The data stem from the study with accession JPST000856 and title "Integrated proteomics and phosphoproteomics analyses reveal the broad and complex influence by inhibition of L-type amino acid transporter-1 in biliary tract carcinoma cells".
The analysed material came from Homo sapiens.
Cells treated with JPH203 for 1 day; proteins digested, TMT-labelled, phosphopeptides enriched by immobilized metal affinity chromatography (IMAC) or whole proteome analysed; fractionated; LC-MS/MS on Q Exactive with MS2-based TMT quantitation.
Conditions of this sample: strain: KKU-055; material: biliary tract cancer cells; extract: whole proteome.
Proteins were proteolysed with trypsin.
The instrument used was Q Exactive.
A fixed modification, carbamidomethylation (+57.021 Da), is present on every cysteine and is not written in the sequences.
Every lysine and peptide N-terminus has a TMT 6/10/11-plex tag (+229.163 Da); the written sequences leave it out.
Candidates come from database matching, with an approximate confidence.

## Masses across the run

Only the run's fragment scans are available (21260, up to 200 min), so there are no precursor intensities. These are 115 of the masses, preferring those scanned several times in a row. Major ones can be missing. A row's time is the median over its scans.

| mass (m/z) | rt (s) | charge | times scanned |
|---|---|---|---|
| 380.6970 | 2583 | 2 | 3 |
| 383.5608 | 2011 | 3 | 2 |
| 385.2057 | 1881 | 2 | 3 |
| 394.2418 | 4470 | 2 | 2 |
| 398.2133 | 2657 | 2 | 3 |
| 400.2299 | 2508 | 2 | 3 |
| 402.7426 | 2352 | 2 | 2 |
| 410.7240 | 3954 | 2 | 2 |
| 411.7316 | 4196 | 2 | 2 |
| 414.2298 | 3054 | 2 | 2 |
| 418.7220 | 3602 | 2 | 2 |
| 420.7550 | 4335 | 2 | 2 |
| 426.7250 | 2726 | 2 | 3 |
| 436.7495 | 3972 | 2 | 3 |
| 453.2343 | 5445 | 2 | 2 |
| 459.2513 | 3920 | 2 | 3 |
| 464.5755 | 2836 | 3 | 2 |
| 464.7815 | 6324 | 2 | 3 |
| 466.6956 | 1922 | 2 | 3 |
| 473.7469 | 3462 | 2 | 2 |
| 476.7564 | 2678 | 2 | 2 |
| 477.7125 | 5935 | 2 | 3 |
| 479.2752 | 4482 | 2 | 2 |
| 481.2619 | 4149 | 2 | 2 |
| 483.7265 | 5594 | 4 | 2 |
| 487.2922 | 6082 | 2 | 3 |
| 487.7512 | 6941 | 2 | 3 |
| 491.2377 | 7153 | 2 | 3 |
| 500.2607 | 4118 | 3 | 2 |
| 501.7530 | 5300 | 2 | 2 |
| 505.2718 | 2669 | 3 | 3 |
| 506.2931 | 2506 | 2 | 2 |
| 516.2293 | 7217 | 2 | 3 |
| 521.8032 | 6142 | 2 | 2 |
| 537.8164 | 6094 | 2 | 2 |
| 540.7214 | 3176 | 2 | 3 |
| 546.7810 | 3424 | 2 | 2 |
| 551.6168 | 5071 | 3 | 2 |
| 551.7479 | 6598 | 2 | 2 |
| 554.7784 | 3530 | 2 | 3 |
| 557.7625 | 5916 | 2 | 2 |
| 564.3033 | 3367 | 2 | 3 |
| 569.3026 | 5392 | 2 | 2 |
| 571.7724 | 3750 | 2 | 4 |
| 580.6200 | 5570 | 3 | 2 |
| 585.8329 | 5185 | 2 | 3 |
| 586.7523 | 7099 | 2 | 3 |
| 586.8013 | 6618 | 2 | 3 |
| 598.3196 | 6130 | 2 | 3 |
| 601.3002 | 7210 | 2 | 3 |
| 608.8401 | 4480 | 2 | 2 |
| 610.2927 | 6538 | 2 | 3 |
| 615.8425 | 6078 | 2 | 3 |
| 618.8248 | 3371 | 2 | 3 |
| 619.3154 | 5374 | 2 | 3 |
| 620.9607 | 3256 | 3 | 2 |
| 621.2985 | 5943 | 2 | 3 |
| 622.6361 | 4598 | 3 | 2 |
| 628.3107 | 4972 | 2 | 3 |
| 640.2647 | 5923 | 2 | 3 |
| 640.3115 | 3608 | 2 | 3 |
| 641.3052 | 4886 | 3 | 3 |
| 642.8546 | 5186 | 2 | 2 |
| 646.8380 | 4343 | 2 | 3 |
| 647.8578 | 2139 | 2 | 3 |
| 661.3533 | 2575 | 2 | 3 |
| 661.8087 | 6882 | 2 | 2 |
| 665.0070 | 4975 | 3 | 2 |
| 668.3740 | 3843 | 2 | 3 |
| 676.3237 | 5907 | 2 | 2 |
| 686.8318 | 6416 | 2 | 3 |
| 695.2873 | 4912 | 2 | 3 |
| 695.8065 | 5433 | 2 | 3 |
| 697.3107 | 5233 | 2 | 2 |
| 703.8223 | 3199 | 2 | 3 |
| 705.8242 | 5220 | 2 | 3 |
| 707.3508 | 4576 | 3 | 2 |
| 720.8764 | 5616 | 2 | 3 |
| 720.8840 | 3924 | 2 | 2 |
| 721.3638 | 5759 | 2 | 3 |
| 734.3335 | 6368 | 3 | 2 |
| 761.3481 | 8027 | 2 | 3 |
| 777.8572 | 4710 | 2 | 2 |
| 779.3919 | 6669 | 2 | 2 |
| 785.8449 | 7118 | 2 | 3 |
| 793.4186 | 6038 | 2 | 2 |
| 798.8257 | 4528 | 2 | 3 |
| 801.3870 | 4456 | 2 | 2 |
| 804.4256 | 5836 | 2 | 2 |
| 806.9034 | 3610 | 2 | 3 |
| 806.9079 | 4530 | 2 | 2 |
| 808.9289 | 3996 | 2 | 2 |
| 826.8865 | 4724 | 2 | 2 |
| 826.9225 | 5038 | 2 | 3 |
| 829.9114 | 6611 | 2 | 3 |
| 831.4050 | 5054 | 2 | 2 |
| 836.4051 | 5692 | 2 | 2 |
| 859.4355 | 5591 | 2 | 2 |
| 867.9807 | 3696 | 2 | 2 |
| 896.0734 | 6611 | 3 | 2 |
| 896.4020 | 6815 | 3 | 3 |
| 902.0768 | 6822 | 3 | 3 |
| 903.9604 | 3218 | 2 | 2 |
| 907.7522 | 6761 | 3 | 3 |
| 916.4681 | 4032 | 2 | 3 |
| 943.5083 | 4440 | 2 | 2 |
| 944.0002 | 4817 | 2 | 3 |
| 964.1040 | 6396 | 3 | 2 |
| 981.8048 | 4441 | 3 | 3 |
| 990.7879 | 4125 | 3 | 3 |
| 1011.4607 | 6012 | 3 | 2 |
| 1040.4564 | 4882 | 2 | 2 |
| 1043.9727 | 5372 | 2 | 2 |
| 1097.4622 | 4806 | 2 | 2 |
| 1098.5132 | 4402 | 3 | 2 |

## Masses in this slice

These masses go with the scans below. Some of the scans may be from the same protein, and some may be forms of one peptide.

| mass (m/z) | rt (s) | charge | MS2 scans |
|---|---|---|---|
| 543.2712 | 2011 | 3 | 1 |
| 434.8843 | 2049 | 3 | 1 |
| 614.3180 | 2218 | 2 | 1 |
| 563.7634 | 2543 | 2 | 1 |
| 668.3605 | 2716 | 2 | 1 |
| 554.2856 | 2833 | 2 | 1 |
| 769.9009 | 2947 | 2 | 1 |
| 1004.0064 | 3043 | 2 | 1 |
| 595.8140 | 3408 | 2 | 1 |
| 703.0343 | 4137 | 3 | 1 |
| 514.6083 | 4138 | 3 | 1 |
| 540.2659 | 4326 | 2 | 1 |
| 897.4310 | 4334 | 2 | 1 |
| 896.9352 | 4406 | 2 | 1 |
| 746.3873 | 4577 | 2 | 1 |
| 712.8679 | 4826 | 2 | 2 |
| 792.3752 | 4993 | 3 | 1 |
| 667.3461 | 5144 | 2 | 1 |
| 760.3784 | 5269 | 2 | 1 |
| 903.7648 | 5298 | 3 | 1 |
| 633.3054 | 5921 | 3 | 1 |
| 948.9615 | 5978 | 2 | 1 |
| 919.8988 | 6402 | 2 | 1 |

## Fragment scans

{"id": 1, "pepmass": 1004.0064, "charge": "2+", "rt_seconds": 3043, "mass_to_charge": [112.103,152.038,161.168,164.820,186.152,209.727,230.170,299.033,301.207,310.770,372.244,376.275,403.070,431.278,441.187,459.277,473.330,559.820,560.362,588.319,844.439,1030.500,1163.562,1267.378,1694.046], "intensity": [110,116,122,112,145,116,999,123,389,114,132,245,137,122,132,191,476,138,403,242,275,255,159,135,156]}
Plausible peptides: {"AASEQQADTSGGDSPK": "99%"}
Peak identities:
230.170: tag ion
301.207: b1
372.244: b2
376.275: y1
431.278: a3
459.277: b3
473.330: y2
560.362: y3
588.319: b4
844.439: b6
1030.500: b8
1163.562: y10

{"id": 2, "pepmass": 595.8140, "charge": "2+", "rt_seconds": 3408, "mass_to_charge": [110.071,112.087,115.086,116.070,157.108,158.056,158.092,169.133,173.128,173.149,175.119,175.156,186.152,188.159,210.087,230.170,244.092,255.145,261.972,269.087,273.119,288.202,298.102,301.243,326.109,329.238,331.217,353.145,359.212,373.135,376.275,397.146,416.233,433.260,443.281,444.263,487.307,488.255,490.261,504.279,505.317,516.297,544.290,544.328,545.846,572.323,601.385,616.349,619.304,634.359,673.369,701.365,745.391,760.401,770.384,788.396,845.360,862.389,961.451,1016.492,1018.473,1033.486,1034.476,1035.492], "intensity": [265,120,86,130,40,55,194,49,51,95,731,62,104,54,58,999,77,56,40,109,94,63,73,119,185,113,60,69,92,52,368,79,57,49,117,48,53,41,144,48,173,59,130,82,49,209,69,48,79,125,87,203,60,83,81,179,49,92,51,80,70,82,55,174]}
Plausible peptides: {"VNEESLDR": "99%"}
Peak identities:
112.087: imm. R-NH3
157.108: y1-H2O
158.092: y1-NH3
175.119: y1
230.170: tag ion
273.119: y2-NH3
301.243: a1
329.238: b1
373.135: int NEE
443.281: b2
490.261: y4
544.328: a3
572.323: b3
619.304: y5
673.369: a4
701.365: b4
760.401: a5
770.384: b5-H2O
788.396: b5
845.360: y7-NH3
862.389: y7

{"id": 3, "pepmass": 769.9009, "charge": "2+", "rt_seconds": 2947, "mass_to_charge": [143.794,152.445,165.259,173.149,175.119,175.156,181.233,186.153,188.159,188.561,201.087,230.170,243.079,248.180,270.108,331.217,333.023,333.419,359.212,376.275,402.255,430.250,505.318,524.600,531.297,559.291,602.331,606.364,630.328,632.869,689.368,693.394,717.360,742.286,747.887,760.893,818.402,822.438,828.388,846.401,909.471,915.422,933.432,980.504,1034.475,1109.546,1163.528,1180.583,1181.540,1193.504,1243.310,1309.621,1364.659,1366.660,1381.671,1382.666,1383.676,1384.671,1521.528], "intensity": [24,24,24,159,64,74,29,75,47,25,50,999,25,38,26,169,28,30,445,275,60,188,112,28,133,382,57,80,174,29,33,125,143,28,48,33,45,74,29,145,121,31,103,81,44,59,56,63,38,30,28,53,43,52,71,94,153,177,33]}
Plausible peptides: {"EAEASESTEK": "99%"}
Peak identities:
201.087: int AE
230.170: tag ion
331.217: a1
359.212: b1
376.275: y1
402.255: a2
430.250: b2
505.318: y2
531.297: a3
559.291: b3
602.331: a4
606.364: y3
630.328: b4
689.368: a5
693.394: y4
717.360: b5
760.893: p-H2O(2+)
818.402: a6
822.438: y5
828.388: b6-H2O
846.401: b6
909.471: y6
915.422: b7-H2O
933.432: b7
980.504: y7
1034.475: b8
1109.546: y8
1163.528: b9
1180.583: y9

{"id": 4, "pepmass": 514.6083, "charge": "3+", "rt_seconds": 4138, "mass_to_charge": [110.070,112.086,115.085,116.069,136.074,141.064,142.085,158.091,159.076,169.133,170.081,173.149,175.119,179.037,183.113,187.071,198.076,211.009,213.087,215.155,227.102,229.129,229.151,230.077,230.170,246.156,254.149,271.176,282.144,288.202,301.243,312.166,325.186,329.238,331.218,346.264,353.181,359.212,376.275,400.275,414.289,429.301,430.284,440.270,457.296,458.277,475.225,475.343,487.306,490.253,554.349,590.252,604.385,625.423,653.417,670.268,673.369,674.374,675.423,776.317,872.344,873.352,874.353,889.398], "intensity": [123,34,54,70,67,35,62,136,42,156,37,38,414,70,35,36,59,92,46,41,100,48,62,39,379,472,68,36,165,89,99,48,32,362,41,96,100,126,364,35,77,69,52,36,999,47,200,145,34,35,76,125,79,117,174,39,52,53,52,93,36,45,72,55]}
Plausible peptides: {"VQPVIGEN[Deamidated]GGDAR": "99%"}
Peak identities:
112.086: imm. R-NH3
158.091: y1-NH3
159.076: int GE-CO
175.119: y1
187.071: int GE
229.129: y2-NH3
230.077: int N[Deamidated]GG
230.170: tag ion
246.156: y2
301.243: a1
325.186: int QPV
329.238: b1
429.301: a2
440.270: b2-NH3
457.296: b2
475.225: y5
554.349: b3
590.252: y6
625.423: a4
653.417: b4
776.317: y8
889.398: y9

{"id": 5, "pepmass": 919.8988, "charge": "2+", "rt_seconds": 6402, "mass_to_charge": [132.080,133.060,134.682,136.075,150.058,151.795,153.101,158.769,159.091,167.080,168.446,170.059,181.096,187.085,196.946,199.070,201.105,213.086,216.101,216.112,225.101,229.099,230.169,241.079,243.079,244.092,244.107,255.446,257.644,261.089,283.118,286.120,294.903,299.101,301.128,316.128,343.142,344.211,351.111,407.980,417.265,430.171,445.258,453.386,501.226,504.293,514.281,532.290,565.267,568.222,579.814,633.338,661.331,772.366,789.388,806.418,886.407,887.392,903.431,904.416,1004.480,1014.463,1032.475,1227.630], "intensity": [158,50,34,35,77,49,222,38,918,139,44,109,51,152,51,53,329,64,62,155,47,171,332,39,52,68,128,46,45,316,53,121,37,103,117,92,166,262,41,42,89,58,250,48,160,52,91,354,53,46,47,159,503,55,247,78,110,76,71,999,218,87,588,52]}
Plausible peptides: {"NTSEQDQPMGGWEM": "99%"}
Peak identities:
150.058: y1
159.091: imm. W
201.105: int PM-CO
216.112: int GW-CO
229.099: int PM
230.169: tag ion
244.092: int QD
244.107: int GW
261.089: y2-H2O
286.120: int PMG
301.128: int GGW
316.128: int WE
343.142: int PMGG
344.211: b1
417.265: a2
430.171: int GGWE
445.258: b2
504.293: a3
514.281: b3-H2O
532.290: b3
633.338: a4
661.331: b4
772.366: b5-NH3
789.388: b5
886.407: b6-H2O
887.392: b6-NH3
904.416: b6
1004.480: a7
1014.463: b7-H2O
1032.475: b7

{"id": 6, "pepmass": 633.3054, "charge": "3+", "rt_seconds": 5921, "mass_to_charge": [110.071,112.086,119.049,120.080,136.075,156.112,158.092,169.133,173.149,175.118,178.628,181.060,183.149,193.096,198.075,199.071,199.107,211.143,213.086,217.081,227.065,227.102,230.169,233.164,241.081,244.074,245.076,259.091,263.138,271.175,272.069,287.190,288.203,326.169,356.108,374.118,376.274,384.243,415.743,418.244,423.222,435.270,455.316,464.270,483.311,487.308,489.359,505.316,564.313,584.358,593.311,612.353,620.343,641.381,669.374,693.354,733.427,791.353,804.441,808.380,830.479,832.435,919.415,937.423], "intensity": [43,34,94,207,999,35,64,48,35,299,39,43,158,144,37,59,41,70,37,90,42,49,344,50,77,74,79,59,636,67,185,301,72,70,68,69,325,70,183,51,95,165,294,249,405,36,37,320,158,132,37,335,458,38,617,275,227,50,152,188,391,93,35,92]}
Plausible peptides: {"GPVEGYEEN[Deamidated]EEFLR": "99%"}
Peak identities:
112.086: imm. R-NH3
120.080: imm. F
136.075: imm. Y
158.092: y1-NH3
175.118: y1
217.081: int EN[Deamidated]-CO
227.065: int EN[Deamidated]-H2O
230.169: tag ion
241.081: int EE-H2O
245.076: int EN[Deamidated]
259.091: int EE
271.175: y2-NH3
287.190: b1
288.203: y2
326.169: int PVE
356.108: int EEN[Deamidated]-H2O
374.118: int EEN[Deamidated]
384.243: b2
418.244: y3-NH3
435.270: y3
455.316: a3
483.311: b3
564.313: y4
584.358: a4
612.353: b4
641.381: a5
669.374: b5
693.354: y5
791.353: y6-NH3
804.441: a6
808.380: y6
832.435: b6
919.415: y7-H2O
937.423: y7

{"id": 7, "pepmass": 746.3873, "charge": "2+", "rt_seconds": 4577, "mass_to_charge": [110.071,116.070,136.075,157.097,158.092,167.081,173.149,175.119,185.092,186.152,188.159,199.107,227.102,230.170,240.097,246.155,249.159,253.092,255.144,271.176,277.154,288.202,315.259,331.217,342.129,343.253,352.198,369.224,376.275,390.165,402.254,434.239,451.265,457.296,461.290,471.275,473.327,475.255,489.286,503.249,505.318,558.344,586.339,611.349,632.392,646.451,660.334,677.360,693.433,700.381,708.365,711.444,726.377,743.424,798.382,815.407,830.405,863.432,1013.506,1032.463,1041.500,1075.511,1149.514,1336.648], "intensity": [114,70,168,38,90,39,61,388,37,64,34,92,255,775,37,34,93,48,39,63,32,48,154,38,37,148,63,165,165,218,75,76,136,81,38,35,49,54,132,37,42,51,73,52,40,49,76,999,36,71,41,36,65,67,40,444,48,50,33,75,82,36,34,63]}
Plausible peptides: {"INENDPEYIR": "99%"}
Peak identities:
136.075: imm. Y
158.092: y1-NH3
175.119: y1
199.107: int PE-CO
227.102: int PE
230.170: tag ion
249.159: int YI-CO
271.176: y2-NH3
277.154: int YI
288.202: y2
315.259: a1
342.129: int DPE
343.253: b1
390.165: int PEY
434.239: y3-NH3
451.265: y3
457.296: b2
503.249: int PEYI
558.344: a3
586.339: b3
660.334: y5-NH3
677.360: y5
700.381: b4
798.382: b5-NH3
815.407: b5
1013.506: a7
1041.500: b7
1149.514: y9
Further peaks fit a co-eluting peptide: TASPEDSDMPDHDLEPPR (3+), giving y3 369.224, b2 402.254, b3 489.286, y5 611.349, y6 726.377, b6 830.405, y7 863.432, b8 1032.463, y9 1075.511

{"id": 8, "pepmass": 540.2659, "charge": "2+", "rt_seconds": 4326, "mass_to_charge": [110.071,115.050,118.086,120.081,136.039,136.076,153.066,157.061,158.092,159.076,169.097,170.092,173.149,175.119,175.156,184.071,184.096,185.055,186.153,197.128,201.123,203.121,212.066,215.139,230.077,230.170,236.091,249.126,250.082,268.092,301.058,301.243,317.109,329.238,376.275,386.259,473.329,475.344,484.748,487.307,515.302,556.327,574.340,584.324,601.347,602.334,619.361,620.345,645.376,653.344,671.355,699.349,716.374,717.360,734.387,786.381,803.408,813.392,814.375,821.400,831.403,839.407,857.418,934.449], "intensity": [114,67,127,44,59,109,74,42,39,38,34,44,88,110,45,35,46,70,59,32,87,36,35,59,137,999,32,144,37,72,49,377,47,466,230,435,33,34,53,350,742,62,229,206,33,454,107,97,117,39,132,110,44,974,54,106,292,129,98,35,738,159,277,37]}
Plausible peptides: {"VGESN[Deamidated]NMV": "75%", "VGESNN[Deamidated]MV": "25%"}
These differ only in where the modification sits.
Peak identities under the best match:
118.086: y1
230.077: int N[Deamidated]N
230.170: tag ion
249.126: y2
301.243: a1
317.109: int SN[Deamidated]N
329.238: b1
386.259: b2
487.307: a3
515.302: b3
574.340: a4
584.324: b4-H2O
602.334: b4
699.349: b5-H2O
717.360: b5
803.408: a6
813.392: b6-H2O
814.375: b6-NH3
831.403: b6

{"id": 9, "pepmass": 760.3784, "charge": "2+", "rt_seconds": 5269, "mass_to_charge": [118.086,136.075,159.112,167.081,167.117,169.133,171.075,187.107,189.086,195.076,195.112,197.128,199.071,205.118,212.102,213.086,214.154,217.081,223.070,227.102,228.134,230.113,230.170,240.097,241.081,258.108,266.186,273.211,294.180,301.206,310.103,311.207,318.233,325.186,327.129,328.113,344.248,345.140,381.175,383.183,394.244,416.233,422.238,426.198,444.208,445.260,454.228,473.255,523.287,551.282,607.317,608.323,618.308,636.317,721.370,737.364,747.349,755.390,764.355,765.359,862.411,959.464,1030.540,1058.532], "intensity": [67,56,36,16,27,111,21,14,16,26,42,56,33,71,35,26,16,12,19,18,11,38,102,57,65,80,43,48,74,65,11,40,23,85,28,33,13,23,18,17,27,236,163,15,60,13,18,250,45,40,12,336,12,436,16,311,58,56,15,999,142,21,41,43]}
Plausible peptides: {"ADGYEPPVQESV": "99%"}
Peak identities:
118.086: y1
136.075: imm. Y
167.117: int PP-CO
169.133: int PV-CO
187.107: y2-H2O
189.086: int ES-CO
195.112: int PP
197.128: int PV
199.071: int ES-H2O
205.118: y2
217.081: int ES
227.102: int EP
228.134: int VQ
230.113: int QE-CO
230.170: tag ion
240.097: int QE-H2O
258.108: int QE
273.211: a1
294.180: int PPV
301.206: b1
325.186: int PVQ
327.129: int QES-H2O
345.140: int QES
416.233: b2
422.238: int PPVQ
444.208: y4-H2O
445.260: a3
454.228: int PVQE
473.255: b3
551.282: int PPVQE
608.323: a4
618.308: b4-H2O
636.317: b4
737.364: a5
747.349: b5-H2O
755.390: y7
765.359: b5
862.411: b6
959.464: b7
1030.540: a8
1058.532: b8

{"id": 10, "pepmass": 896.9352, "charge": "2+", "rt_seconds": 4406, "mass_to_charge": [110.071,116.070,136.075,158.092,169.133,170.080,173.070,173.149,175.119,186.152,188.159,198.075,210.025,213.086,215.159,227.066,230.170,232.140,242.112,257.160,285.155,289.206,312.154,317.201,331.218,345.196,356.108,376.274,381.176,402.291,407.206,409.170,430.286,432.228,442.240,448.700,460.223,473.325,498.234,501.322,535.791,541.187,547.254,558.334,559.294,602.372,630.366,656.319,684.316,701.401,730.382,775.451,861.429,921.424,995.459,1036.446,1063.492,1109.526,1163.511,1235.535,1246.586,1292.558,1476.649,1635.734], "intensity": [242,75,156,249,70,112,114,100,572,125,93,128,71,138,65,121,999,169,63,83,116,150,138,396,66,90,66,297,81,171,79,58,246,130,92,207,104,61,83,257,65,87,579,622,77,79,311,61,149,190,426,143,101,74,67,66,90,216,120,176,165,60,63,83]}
Plausible peptides: {"SLAEACSDGDVNAVR": "99%"}
Peak identities:
158.092: y1-NH3
175.119: y1
230.170: tag ion
257.160: y2-NH3
285.155: int VNA
289.206: a1
317.201: b1
402.291: a2
430.286: b2
442.240: y4-NH3
473.325: a3
501.322: b3
558.334: y5
602.372: a4
630.366: b4
701.401: b5
730.382: y7
861.429: b6
1063.492: b8
1163.511: y11
1235.535: b10
1292.558: y12

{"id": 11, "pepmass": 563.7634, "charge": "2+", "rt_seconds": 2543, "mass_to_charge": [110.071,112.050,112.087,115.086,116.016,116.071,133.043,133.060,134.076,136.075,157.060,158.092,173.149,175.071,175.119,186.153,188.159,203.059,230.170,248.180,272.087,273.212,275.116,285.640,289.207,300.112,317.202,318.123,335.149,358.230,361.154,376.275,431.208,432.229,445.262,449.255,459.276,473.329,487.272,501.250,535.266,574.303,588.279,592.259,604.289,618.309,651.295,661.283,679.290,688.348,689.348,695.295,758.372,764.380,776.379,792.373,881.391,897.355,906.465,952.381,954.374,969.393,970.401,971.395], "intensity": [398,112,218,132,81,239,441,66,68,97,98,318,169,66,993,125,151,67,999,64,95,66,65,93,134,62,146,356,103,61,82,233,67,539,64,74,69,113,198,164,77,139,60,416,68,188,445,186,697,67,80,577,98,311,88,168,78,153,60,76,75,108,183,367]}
Plausible peptides: {"SDCSLCR": "99%"}
Peak identities:
112.087: imm. R-NH3
133.043: imm. C(cam)
158.092: y1-NH3
175.119: y1
230.170: tag ion
289.207: a1
317.202: b1
318.123: y2-NH3
335.149: y2
361.154: int CSL
431.208: y3-NH3
432.229: b2
535.266: y4
592.259: b3
651.295: a4
661.283: b4-H2O
679.290: b4
695.295: y5
764.380: a5
792.373: b5

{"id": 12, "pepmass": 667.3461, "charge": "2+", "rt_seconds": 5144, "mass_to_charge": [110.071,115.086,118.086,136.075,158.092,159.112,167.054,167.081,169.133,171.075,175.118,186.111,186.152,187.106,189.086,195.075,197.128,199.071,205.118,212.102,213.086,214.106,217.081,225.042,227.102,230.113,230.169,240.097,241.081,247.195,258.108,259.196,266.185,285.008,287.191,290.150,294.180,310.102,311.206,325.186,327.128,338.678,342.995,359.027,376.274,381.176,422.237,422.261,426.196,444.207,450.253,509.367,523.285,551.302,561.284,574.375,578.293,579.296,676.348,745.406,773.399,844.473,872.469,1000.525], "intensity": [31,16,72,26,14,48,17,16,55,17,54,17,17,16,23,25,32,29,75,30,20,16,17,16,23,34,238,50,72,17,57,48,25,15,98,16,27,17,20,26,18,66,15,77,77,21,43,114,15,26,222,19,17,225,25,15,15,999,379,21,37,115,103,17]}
Against scan 9, the neutral mass is about 186.06 Da lighter. Recurring here: that scan's y1 and y2. Moved by the same mass: scan 9's b3 to 287.191 (b1 here), b4 to 450.253 (b2 here), b5 to 579.296 (b3 here), b6 to 676.348 (b4 here), b7 to 773.399 (b5 here).
Plausible peptides: {"GYEPPVQESV": "99%"}
Peak identities:
118.086: y1
136.075: imm. Y
169.133: int PV-CO
187.106: y2-H2O
189.086: int ES-CO
197.128: int PV
199.071: int ES-H2O
205.118: y2
217.081: int ES
227.102: int EP
230.113: int QE-CO
230.169: tag ion
240.097: int QE-H2O
258.108: int QE
259.196: a1
287.191: b1
294.180: int PPV
325.186: int PVQ
422.237: int PPVQ
422.261: a2
444.207: y4-H2O
450.253: b2
551.302: a3
561.284: y5
579.296: b3
676.348: b4
745.406: a5
773.399: b5
844.473: a6
872.469: b6
1000.525: b7

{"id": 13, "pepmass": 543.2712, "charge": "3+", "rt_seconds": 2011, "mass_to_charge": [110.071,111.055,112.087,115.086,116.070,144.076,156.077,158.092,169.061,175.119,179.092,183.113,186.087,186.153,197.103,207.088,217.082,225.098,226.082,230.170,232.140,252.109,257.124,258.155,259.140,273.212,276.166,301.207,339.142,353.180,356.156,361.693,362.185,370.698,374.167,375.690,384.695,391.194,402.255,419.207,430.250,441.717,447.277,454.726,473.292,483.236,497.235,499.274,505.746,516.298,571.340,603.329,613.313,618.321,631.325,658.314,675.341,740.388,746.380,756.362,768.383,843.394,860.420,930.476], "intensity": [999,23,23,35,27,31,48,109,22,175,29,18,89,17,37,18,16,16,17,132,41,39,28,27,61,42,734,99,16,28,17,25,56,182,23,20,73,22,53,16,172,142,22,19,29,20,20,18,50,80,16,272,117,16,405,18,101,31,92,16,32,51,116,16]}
Plausible peptides: {"AENSHNAGQVDTR": "99%"}
Peak identities:
110.071: imm. H
112.087: imm. R-NH3
158.092: y1-NH3
175.119: y1
186.087: int NA
197.103: int SH-CO
207.088: int SH-H2O
217.082: int DT
225.098: int SH
230.170: tag ion
252.109: int HN
257.124: int AGQ
258.155: y2-H2O
259.140: y2-NH3
273.212: a1
276.166: y2
301.207: b1
339.142: int NSH
374.167: y3-NH3
375.690: b5-H2O(2+)
384.695: b5(2+)
391.194: y3
402.255: a2
430.250: b2
441.717: b6(2+)
497.235: b8-NH3(2+)
505.746: b8(2+)
516.298: a3
603.329: a4
613.313: b4-H2O
618.321: y5
631.325: b4
658.314: y6-NH3
675.341: y6
740.388: a5
746.380: y7
768.383: b5
843.394: y8-NH3
860.420: y8

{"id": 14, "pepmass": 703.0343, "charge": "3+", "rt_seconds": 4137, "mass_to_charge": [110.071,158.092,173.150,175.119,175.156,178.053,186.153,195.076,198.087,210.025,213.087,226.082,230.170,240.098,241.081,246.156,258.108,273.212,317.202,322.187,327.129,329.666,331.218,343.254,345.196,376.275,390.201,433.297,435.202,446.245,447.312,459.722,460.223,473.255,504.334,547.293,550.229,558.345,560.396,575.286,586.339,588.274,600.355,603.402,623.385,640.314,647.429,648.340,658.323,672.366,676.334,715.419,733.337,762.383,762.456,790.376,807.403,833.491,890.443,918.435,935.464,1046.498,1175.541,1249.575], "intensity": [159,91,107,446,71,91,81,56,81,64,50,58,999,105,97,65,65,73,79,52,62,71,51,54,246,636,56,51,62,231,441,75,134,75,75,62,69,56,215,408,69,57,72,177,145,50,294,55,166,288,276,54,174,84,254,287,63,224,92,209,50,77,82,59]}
Plausible peptides: {"SEETNQQEVAN[Deamidated]SLAK": "99%"}
Peak identities:
230.170: tag ion
240.098: int QE-H2O
258.108: int QE
317.202: b1
376.275: y1
446.245: b2
447.312: y2
547.293: a3
560.396: y3
575.286: b3
647.429: y4
648.340: a4
658.323: b4-H2O
676.334: b4
762.383: a5
762.456: y5
790.376: b5
833.491: y6
890.443: a6
918.435: b6
1046.498: b7
1175.541: b8

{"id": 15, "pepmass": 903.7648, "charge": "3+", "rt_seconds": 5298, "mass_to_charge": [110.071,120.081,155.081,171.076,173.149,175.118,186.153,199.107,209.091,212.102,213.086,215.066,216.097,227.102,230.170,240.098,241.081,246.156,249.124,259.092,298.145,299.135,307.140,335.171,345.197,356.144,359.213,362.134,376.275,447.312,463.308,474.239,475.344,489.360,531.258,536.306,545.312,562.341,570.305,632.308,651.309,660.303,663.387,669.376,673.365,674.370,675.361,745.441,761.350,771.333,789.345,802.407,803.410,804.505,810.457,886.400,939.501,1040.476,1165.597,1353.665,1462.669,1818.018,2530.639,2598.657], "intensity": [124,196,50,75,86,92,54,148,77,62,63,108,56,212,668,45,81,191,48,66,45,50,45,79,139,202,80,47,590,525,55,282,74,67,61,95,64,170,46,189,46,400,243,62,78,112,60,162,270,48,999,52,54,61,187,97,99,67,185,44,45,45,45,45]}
Plausible peptides: {"EDGEEPPGTSQTSPEEFTDAK": "99%"}
Peak identities:
120.081: imm. F
155.081: int PG
199.107: int EP-CO
209.091: int EP-H2O
216.097: int SQ
227.102: int EP
230.170: tag ion
241.081: int EE-H2O
249.124: int FT
259.092: int EE
356.144: int EEP
359.213: b1
376.275: y1
447.312: y2
474.239: b2
531.258: b3
545.312: y3-NH3
562.341: y3
632.308: a4
660.303: b4
663.387: y4
761.350: a5
771.333: b5-H2O
789.345: b5
810.457: y5
886.400: b6
939.501: y6
1040.476: b8
1165.597: y8
1353.665: y10

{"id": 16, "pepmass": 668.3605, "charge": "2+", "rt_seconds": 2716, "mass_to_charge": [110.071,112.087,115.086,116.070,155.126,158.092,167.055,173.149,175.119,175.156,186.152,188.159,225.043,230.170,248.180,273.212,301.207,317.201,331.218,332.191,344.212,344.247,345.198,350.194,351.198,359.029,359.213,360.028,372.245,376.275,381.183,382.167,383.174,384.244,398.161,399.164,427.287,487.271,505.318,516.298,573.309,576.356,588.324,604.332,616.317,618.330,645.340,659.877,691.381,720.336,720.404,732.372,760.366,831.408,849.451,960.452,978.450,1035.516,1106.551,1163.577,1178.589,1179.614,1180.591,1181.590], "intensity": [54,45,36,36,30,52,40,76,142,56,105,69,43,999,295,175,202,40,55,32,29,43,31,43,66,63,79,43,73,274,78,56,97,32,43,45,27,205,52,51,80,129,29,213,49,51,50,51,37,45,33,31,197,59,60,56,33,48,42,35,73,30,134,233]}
Plausible peptides: {"AADEGSAEK": "99%"}
Peak identities:
230.170: tag ion
273.212: a1
301.207: b1
344.247: a2
372.245: b2
376.275: y1
487.271: b3
505.318: y2
576.356: y3
616.317: b4
720.404: y5
732.372: a6
760.366: b6
831.408: b7
849.451: y6
960.452: b8
1035.516: y8

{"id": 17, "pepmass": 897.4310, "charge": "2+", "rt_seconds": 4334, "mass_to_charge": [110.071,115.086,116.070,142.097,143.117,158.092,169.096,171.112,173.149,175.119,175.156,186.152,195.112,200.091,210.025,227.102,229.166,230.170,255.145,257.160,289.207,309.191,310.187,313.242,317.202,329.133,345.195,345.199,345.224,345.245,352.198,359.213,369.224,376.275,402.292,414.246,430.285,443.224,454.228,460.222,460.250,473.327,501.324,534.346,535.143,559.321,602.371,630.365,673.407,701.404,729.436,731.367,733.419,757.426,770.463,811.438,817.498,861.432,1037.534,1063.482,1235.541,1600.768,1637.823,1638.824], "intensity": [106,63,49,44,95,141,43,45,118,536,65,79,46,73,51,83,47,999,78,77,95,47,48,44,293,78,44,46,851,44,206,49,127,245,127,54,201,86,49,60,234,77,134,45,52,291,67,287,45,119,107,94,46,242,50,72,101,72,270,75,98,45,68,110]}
Compared with scan 10, the neutral mass is about 0.99 Da heavier. Recurring here: that scan's b2, b3, b4, b5, b6, b8, b10 and y1. Shifted by that mass: scan 10's y5 to 559.321, y7 to 731.367.
Plausible peptides: {"SLAEACSDGDVN[Deamidated]AVR": "99%"}
Peak identities:
143.117: int AV-CO
158.092: y1-NH3
171.112: int AV
175.119: y1
230.170: tag ion
257.160: y2-NH3
289.207: a1
317.202: b1
345.224: y3
402.292: a2
430.285: b2
443.224: y4-NH3
460.250: y4
473.327: a3
501.324: b3
559.321: y5
602.371: a4
630.365: b4
673.407: a5
701.404: b5
731.367: y7
861.432: b6
1063.482: b8
1235.541: b10

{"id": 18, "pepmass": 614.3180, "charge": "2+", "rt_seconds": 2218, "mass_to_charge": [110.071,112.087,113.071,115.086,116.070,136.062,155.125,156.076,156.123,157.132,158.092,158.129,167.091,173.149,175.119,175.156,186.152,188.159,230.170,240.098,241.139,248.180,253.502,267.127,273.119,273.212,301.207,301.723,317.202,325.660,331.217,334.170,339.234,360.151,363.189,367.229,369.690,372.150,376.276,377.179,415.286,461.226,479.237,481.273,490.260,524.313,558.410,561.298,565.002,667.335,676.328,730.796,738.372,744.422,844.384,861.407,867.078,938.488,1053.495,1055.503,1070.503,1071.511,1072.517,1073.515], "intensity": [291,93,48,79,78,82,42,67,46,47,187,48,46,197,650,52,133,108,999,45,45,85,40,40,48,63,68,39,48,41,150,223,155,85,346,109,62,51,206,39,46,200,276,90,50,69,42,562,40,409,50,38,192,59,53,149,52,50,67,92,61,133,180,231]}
Plausible peptides: {"HNADALSDR": "99%"}
Peak identities:
110.071: imm. H
112.087: imm. R-NH3
158.092: y1-NH3
175.119: y1
230.170: tag ion
273.119: y2-NH3
325.660: b4-NH3(2+)
334.170: b4(2+)
339.234: a1
360.151: y3-NH3
367.229: b1
369.690: b5(2+)
372.150: int NADA
377.179: y3
481.273: b2
490.260: y4
524.313: a3
561.298: y5
667.335: b4
676.328: y6
738.372: b5
844.384: y8-NH3
861.407: y8
938.488: b7

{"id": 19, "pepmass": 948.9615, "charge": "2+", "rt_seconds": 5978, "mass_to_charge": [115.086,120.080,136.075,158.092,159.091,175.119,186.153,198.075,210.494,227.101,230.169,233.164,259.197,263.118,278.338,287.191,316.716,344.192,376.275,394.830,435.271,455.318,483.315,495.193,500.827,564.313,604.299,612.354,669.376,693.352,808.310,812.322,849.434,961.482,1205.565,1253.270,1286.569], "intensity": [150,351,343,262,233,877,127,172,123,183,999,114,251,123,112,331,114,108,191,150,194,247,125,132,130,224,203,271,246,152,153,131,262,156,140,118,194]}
Against scan 6, the neutral mass is about 0.99 Da lighter. The peaks in common include scan 6's b1, b3, b4, b5, y1, y3, y4 and y5.
Plausible peptides: {"GPVEGYEENEEFLR": "99%"}
Peak identities:
120.080: imm. F
136.075: imm. Y
158.092: y1-NH3
175.119: y1
230.169: tag ion
259.197: a1
287.191: b1
435.271: y3
455.318: a3
483.315: b3
564.313: y4
612.354: b4
669.376: b5
693.352: y5
961.482: b7

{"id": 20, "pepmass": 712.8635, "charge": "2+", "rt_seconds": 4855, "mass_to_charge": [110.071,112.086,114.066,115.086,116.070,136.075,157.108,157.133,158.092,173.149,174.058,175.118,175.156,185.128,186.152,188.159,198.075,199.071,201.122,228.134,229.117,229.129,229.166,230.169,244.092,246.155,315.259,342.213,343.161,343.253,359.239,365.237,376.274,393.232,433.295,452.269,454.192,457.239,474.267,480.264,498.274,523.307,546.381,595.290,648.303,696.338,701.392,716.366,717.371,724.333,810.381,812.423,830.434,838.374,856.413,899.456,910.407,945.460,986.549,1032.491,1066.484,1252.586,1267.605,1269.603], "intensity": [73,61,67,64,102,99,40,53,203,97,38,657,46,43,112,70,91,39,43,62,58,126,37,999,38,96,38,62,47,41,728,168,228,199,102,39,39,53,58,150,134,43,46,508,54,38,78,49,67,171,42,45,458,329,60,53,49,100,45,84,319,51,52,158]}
Plausible peptides: {"YSN[Deamidated]ENLDLAR": "99%"}
Peak identities:
112.086: imm. R-NH3
136.075: imm. Y
157.108: y1-H2O
157.133: int LA-CO
158.092: y1-NH3
175.118: y1
185.128: int LA
201.122: int LD-CO
228.134: int NL
229.117: int LD
229.129: y2-NH3
230.169: tag ion
244.092: int EN
246.155: y2
342.213: y3-NH3
343.161: int NLD
359.239: y3
365.237: a1
393.232: b1
452.269: a2
457.239: y4-NH3
474.267: y4
480.264: b2
595.290: b3
696.338: a4
701.392: y6
724.333: b4
810.381: a5
812.423: y7-H2O
830.434: y7
838.374: b5
945.460: y8
1032.491: y9
1066.484: b7

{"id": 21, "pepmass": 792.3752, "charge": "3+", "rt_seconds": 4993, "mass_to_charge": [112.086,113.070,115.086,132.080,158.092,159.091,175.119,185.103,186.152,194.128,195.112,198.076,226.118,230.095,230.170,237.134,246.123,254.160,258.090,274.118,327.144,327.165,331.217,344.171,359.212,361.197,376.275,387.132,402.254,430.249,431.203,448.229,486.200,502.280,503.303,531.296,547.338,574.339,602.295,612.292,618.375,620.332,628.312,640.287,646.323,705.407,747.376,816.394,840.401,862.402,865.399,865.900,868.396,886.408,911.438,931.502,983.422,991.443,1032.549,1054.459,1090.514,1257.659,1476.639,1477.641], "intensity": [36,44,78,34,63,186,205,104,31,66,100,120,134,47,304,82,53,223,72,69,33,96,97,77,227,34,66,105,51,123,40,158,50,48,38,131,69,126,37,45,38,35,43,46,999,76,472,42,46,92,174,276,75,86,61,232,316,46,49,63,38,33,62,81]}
Plausible peptides: {"EATDPRPCEVEN[Deamidated]AVESWR": "99%"}
Peak identities:
112.086: imm. R-NH3
158.092: y1-NH3
159.091: imm. W
175.119: y1
230.095: int PC-CO
230.170: tag ion
246.123: int SW-CO
254.160: int PR
258.090: int PC
274.118: int SW
331.217: a1
344.171: y2-NH3
359.212: b1
361.197: y2
387.132: int PCE
402.254: a2
430.249: b2
431.203: y3-NH3
448.229: y3
486.200: int PCEV
503.303: a3
531.296: b3
628.312: b4-H2O
640.287: int PRPCE
646.323: b4
747.376: y6
862.402: y7
865.399: y14(2+)
865.900: y14(2+) M+1
991.443: y8
1090.514: y9
1476.639: y12
1477.641: y12 M+1

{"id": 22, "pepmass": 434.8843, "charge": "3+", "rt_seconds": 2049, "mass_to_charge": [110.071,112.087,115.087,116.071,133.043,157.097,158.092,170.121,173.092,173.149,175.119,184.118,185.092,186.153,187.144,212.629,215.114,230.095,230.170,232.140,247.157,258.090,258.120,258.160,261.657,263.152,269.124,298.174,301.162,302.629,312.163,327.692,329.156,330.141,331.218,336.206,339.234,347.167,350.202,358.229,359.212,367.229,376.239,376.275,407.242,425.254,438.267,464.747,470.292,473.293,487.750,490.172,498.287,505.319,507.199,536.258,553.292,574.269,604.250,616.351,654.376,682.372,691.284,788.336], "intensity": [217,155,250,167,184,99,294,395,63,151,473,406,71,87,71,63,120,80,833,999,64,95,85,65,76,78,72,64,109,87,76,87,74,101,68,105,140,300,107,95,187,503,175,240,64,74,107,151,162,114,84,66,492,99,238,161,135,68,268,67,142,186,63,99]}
Plausible peptides: none found

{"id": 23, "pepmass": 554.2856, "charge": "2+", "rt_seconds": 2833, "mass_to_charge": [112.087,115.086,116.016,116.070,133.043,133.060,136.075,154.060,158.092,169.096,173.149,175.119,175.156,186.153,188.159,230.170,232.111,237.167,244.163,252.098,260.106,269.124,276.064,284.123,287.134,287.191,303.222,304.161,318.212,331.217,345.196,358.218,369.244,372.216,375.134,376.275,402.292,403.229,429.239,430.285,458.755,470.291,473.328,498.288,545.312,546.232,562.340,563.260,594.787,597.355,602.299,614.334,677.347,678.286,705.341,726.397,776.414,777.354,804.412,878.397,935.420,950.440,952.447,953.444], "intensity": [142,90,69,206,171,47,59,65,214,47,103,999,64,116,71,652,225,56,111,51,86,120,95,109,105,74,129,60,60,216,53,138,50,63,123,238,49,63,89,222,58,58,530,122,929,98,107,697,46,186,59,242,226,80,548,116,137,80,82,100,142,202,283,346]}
Plausible peptides: {"TVDCVER": "90%"}
Peak identities:
112.087: imm. R-NH3
133.043: imm. C(cam)
158.092: y1-NH3
175.119: y1
230.170: tag ion
232.111: int CV-CO
260.106: int CV
276.064: int DC
287.134: y2-NH3
303.222: a1
304.161: y2
331.217: b1
375.134: int VDC
402.292: a2
403.229: y3
430.285: b2
545.312: b3
546.232: y4-NH3
563.260: y4
677.347: a4
678.286: y5
705.341: b4
776.414: a5
777.354: y6
804.412: b5

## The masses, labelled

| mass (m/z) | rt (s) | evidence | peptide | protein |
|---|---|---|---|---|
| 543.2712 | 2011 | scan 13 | AENSHNAGQVDTR | ANKHD1 (or a close relative) |
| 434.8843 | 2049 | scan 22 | not assigned | - |
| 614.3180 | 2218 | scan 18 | HNADALSDR | AFF4 |
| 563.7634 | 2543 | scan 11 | SDCSLCR | PLXNB2 |
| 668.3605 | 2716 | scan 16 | AADEGSAEK | EHMT1 |
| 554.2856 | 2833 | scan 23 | TVDCVER | PHLDA1 |
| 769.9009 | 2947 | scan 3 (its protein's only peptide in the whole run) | EAEASESTEK | NOC3L (rests on one peptide) |
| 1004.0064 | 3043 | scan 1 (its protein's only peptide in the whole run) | AASEQQADTSGGDSPK | FOXK1 (rests on one peptide) |
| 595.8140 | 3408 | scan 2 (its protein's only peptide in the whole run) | VNEESLDR | ABRAXAS2 (rests on one peptide) |
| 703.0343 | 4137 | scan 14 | SEETNQQEVAN[Deamidated]SLAK | DNAJC13 |
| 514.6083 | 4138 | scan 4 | VQPVIGEN[Deamidated]GGDAR | OSBP |
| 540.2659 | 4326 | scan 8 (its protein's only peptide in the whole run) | VGESN[Deamidated]NMV (site uncertain) | GOLT1B (rests on one peptide) |
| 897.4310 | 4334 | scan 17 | SLAEACSDGDVN[Deamidated]AVR | ANKHD1 (or a close relative) |
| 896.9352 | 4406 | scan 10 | SLAEACSDGDVNAVR | ANKHD1 (or a close relative) |
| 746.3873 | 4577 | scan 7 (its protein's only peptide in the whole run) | INENDPEYIR | ADD3 (rests on one peptide) |
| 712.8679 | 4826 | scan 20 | YSN[Deamidated]ENLDLAR | LONP1 |
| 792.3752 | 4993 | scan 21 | EATDPRPCEVEN[Deamidated]AVESWR | CAPZA2 |
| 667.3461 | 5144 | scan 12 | GYEPPVQESV | RPS3A |
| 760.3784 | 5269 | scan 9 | ADGYEPPVQESV | RPS3A |
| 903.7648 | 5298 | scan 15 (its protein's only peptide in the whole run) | EDGEEPPGTSQTSPEEFTDAK | UTP25 (rests on one peptide) |
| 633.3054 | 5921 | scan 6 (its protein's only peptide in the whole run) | GPVEGYEEN[Deamidated]EEFLR | TRMT112 (rests on one peptide) |
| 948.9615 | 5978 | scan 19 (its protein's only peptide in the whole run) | GPVEGYEENEEFLR | TRMT112 (rests on one peptide) |
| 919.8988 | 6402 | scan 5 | NTSEQDQPMGGWEM | LMNB1 |

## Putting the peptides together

- Scans 9 and 12: 2 peptides of Small ribosomal subunit protein eS1 (RPS3A, P61247). These scans cover residues 253-264 of its 264 residues.
- Scans 10, 13 and 17: 2 peptides of Isoform 6 of Ankyrin repeat and KH domain-containing protein 1 (ANKHD1, Q8IWZ3-6). These scans cover residues 195-222 of its 2617 residues. Each could also come from a close relative.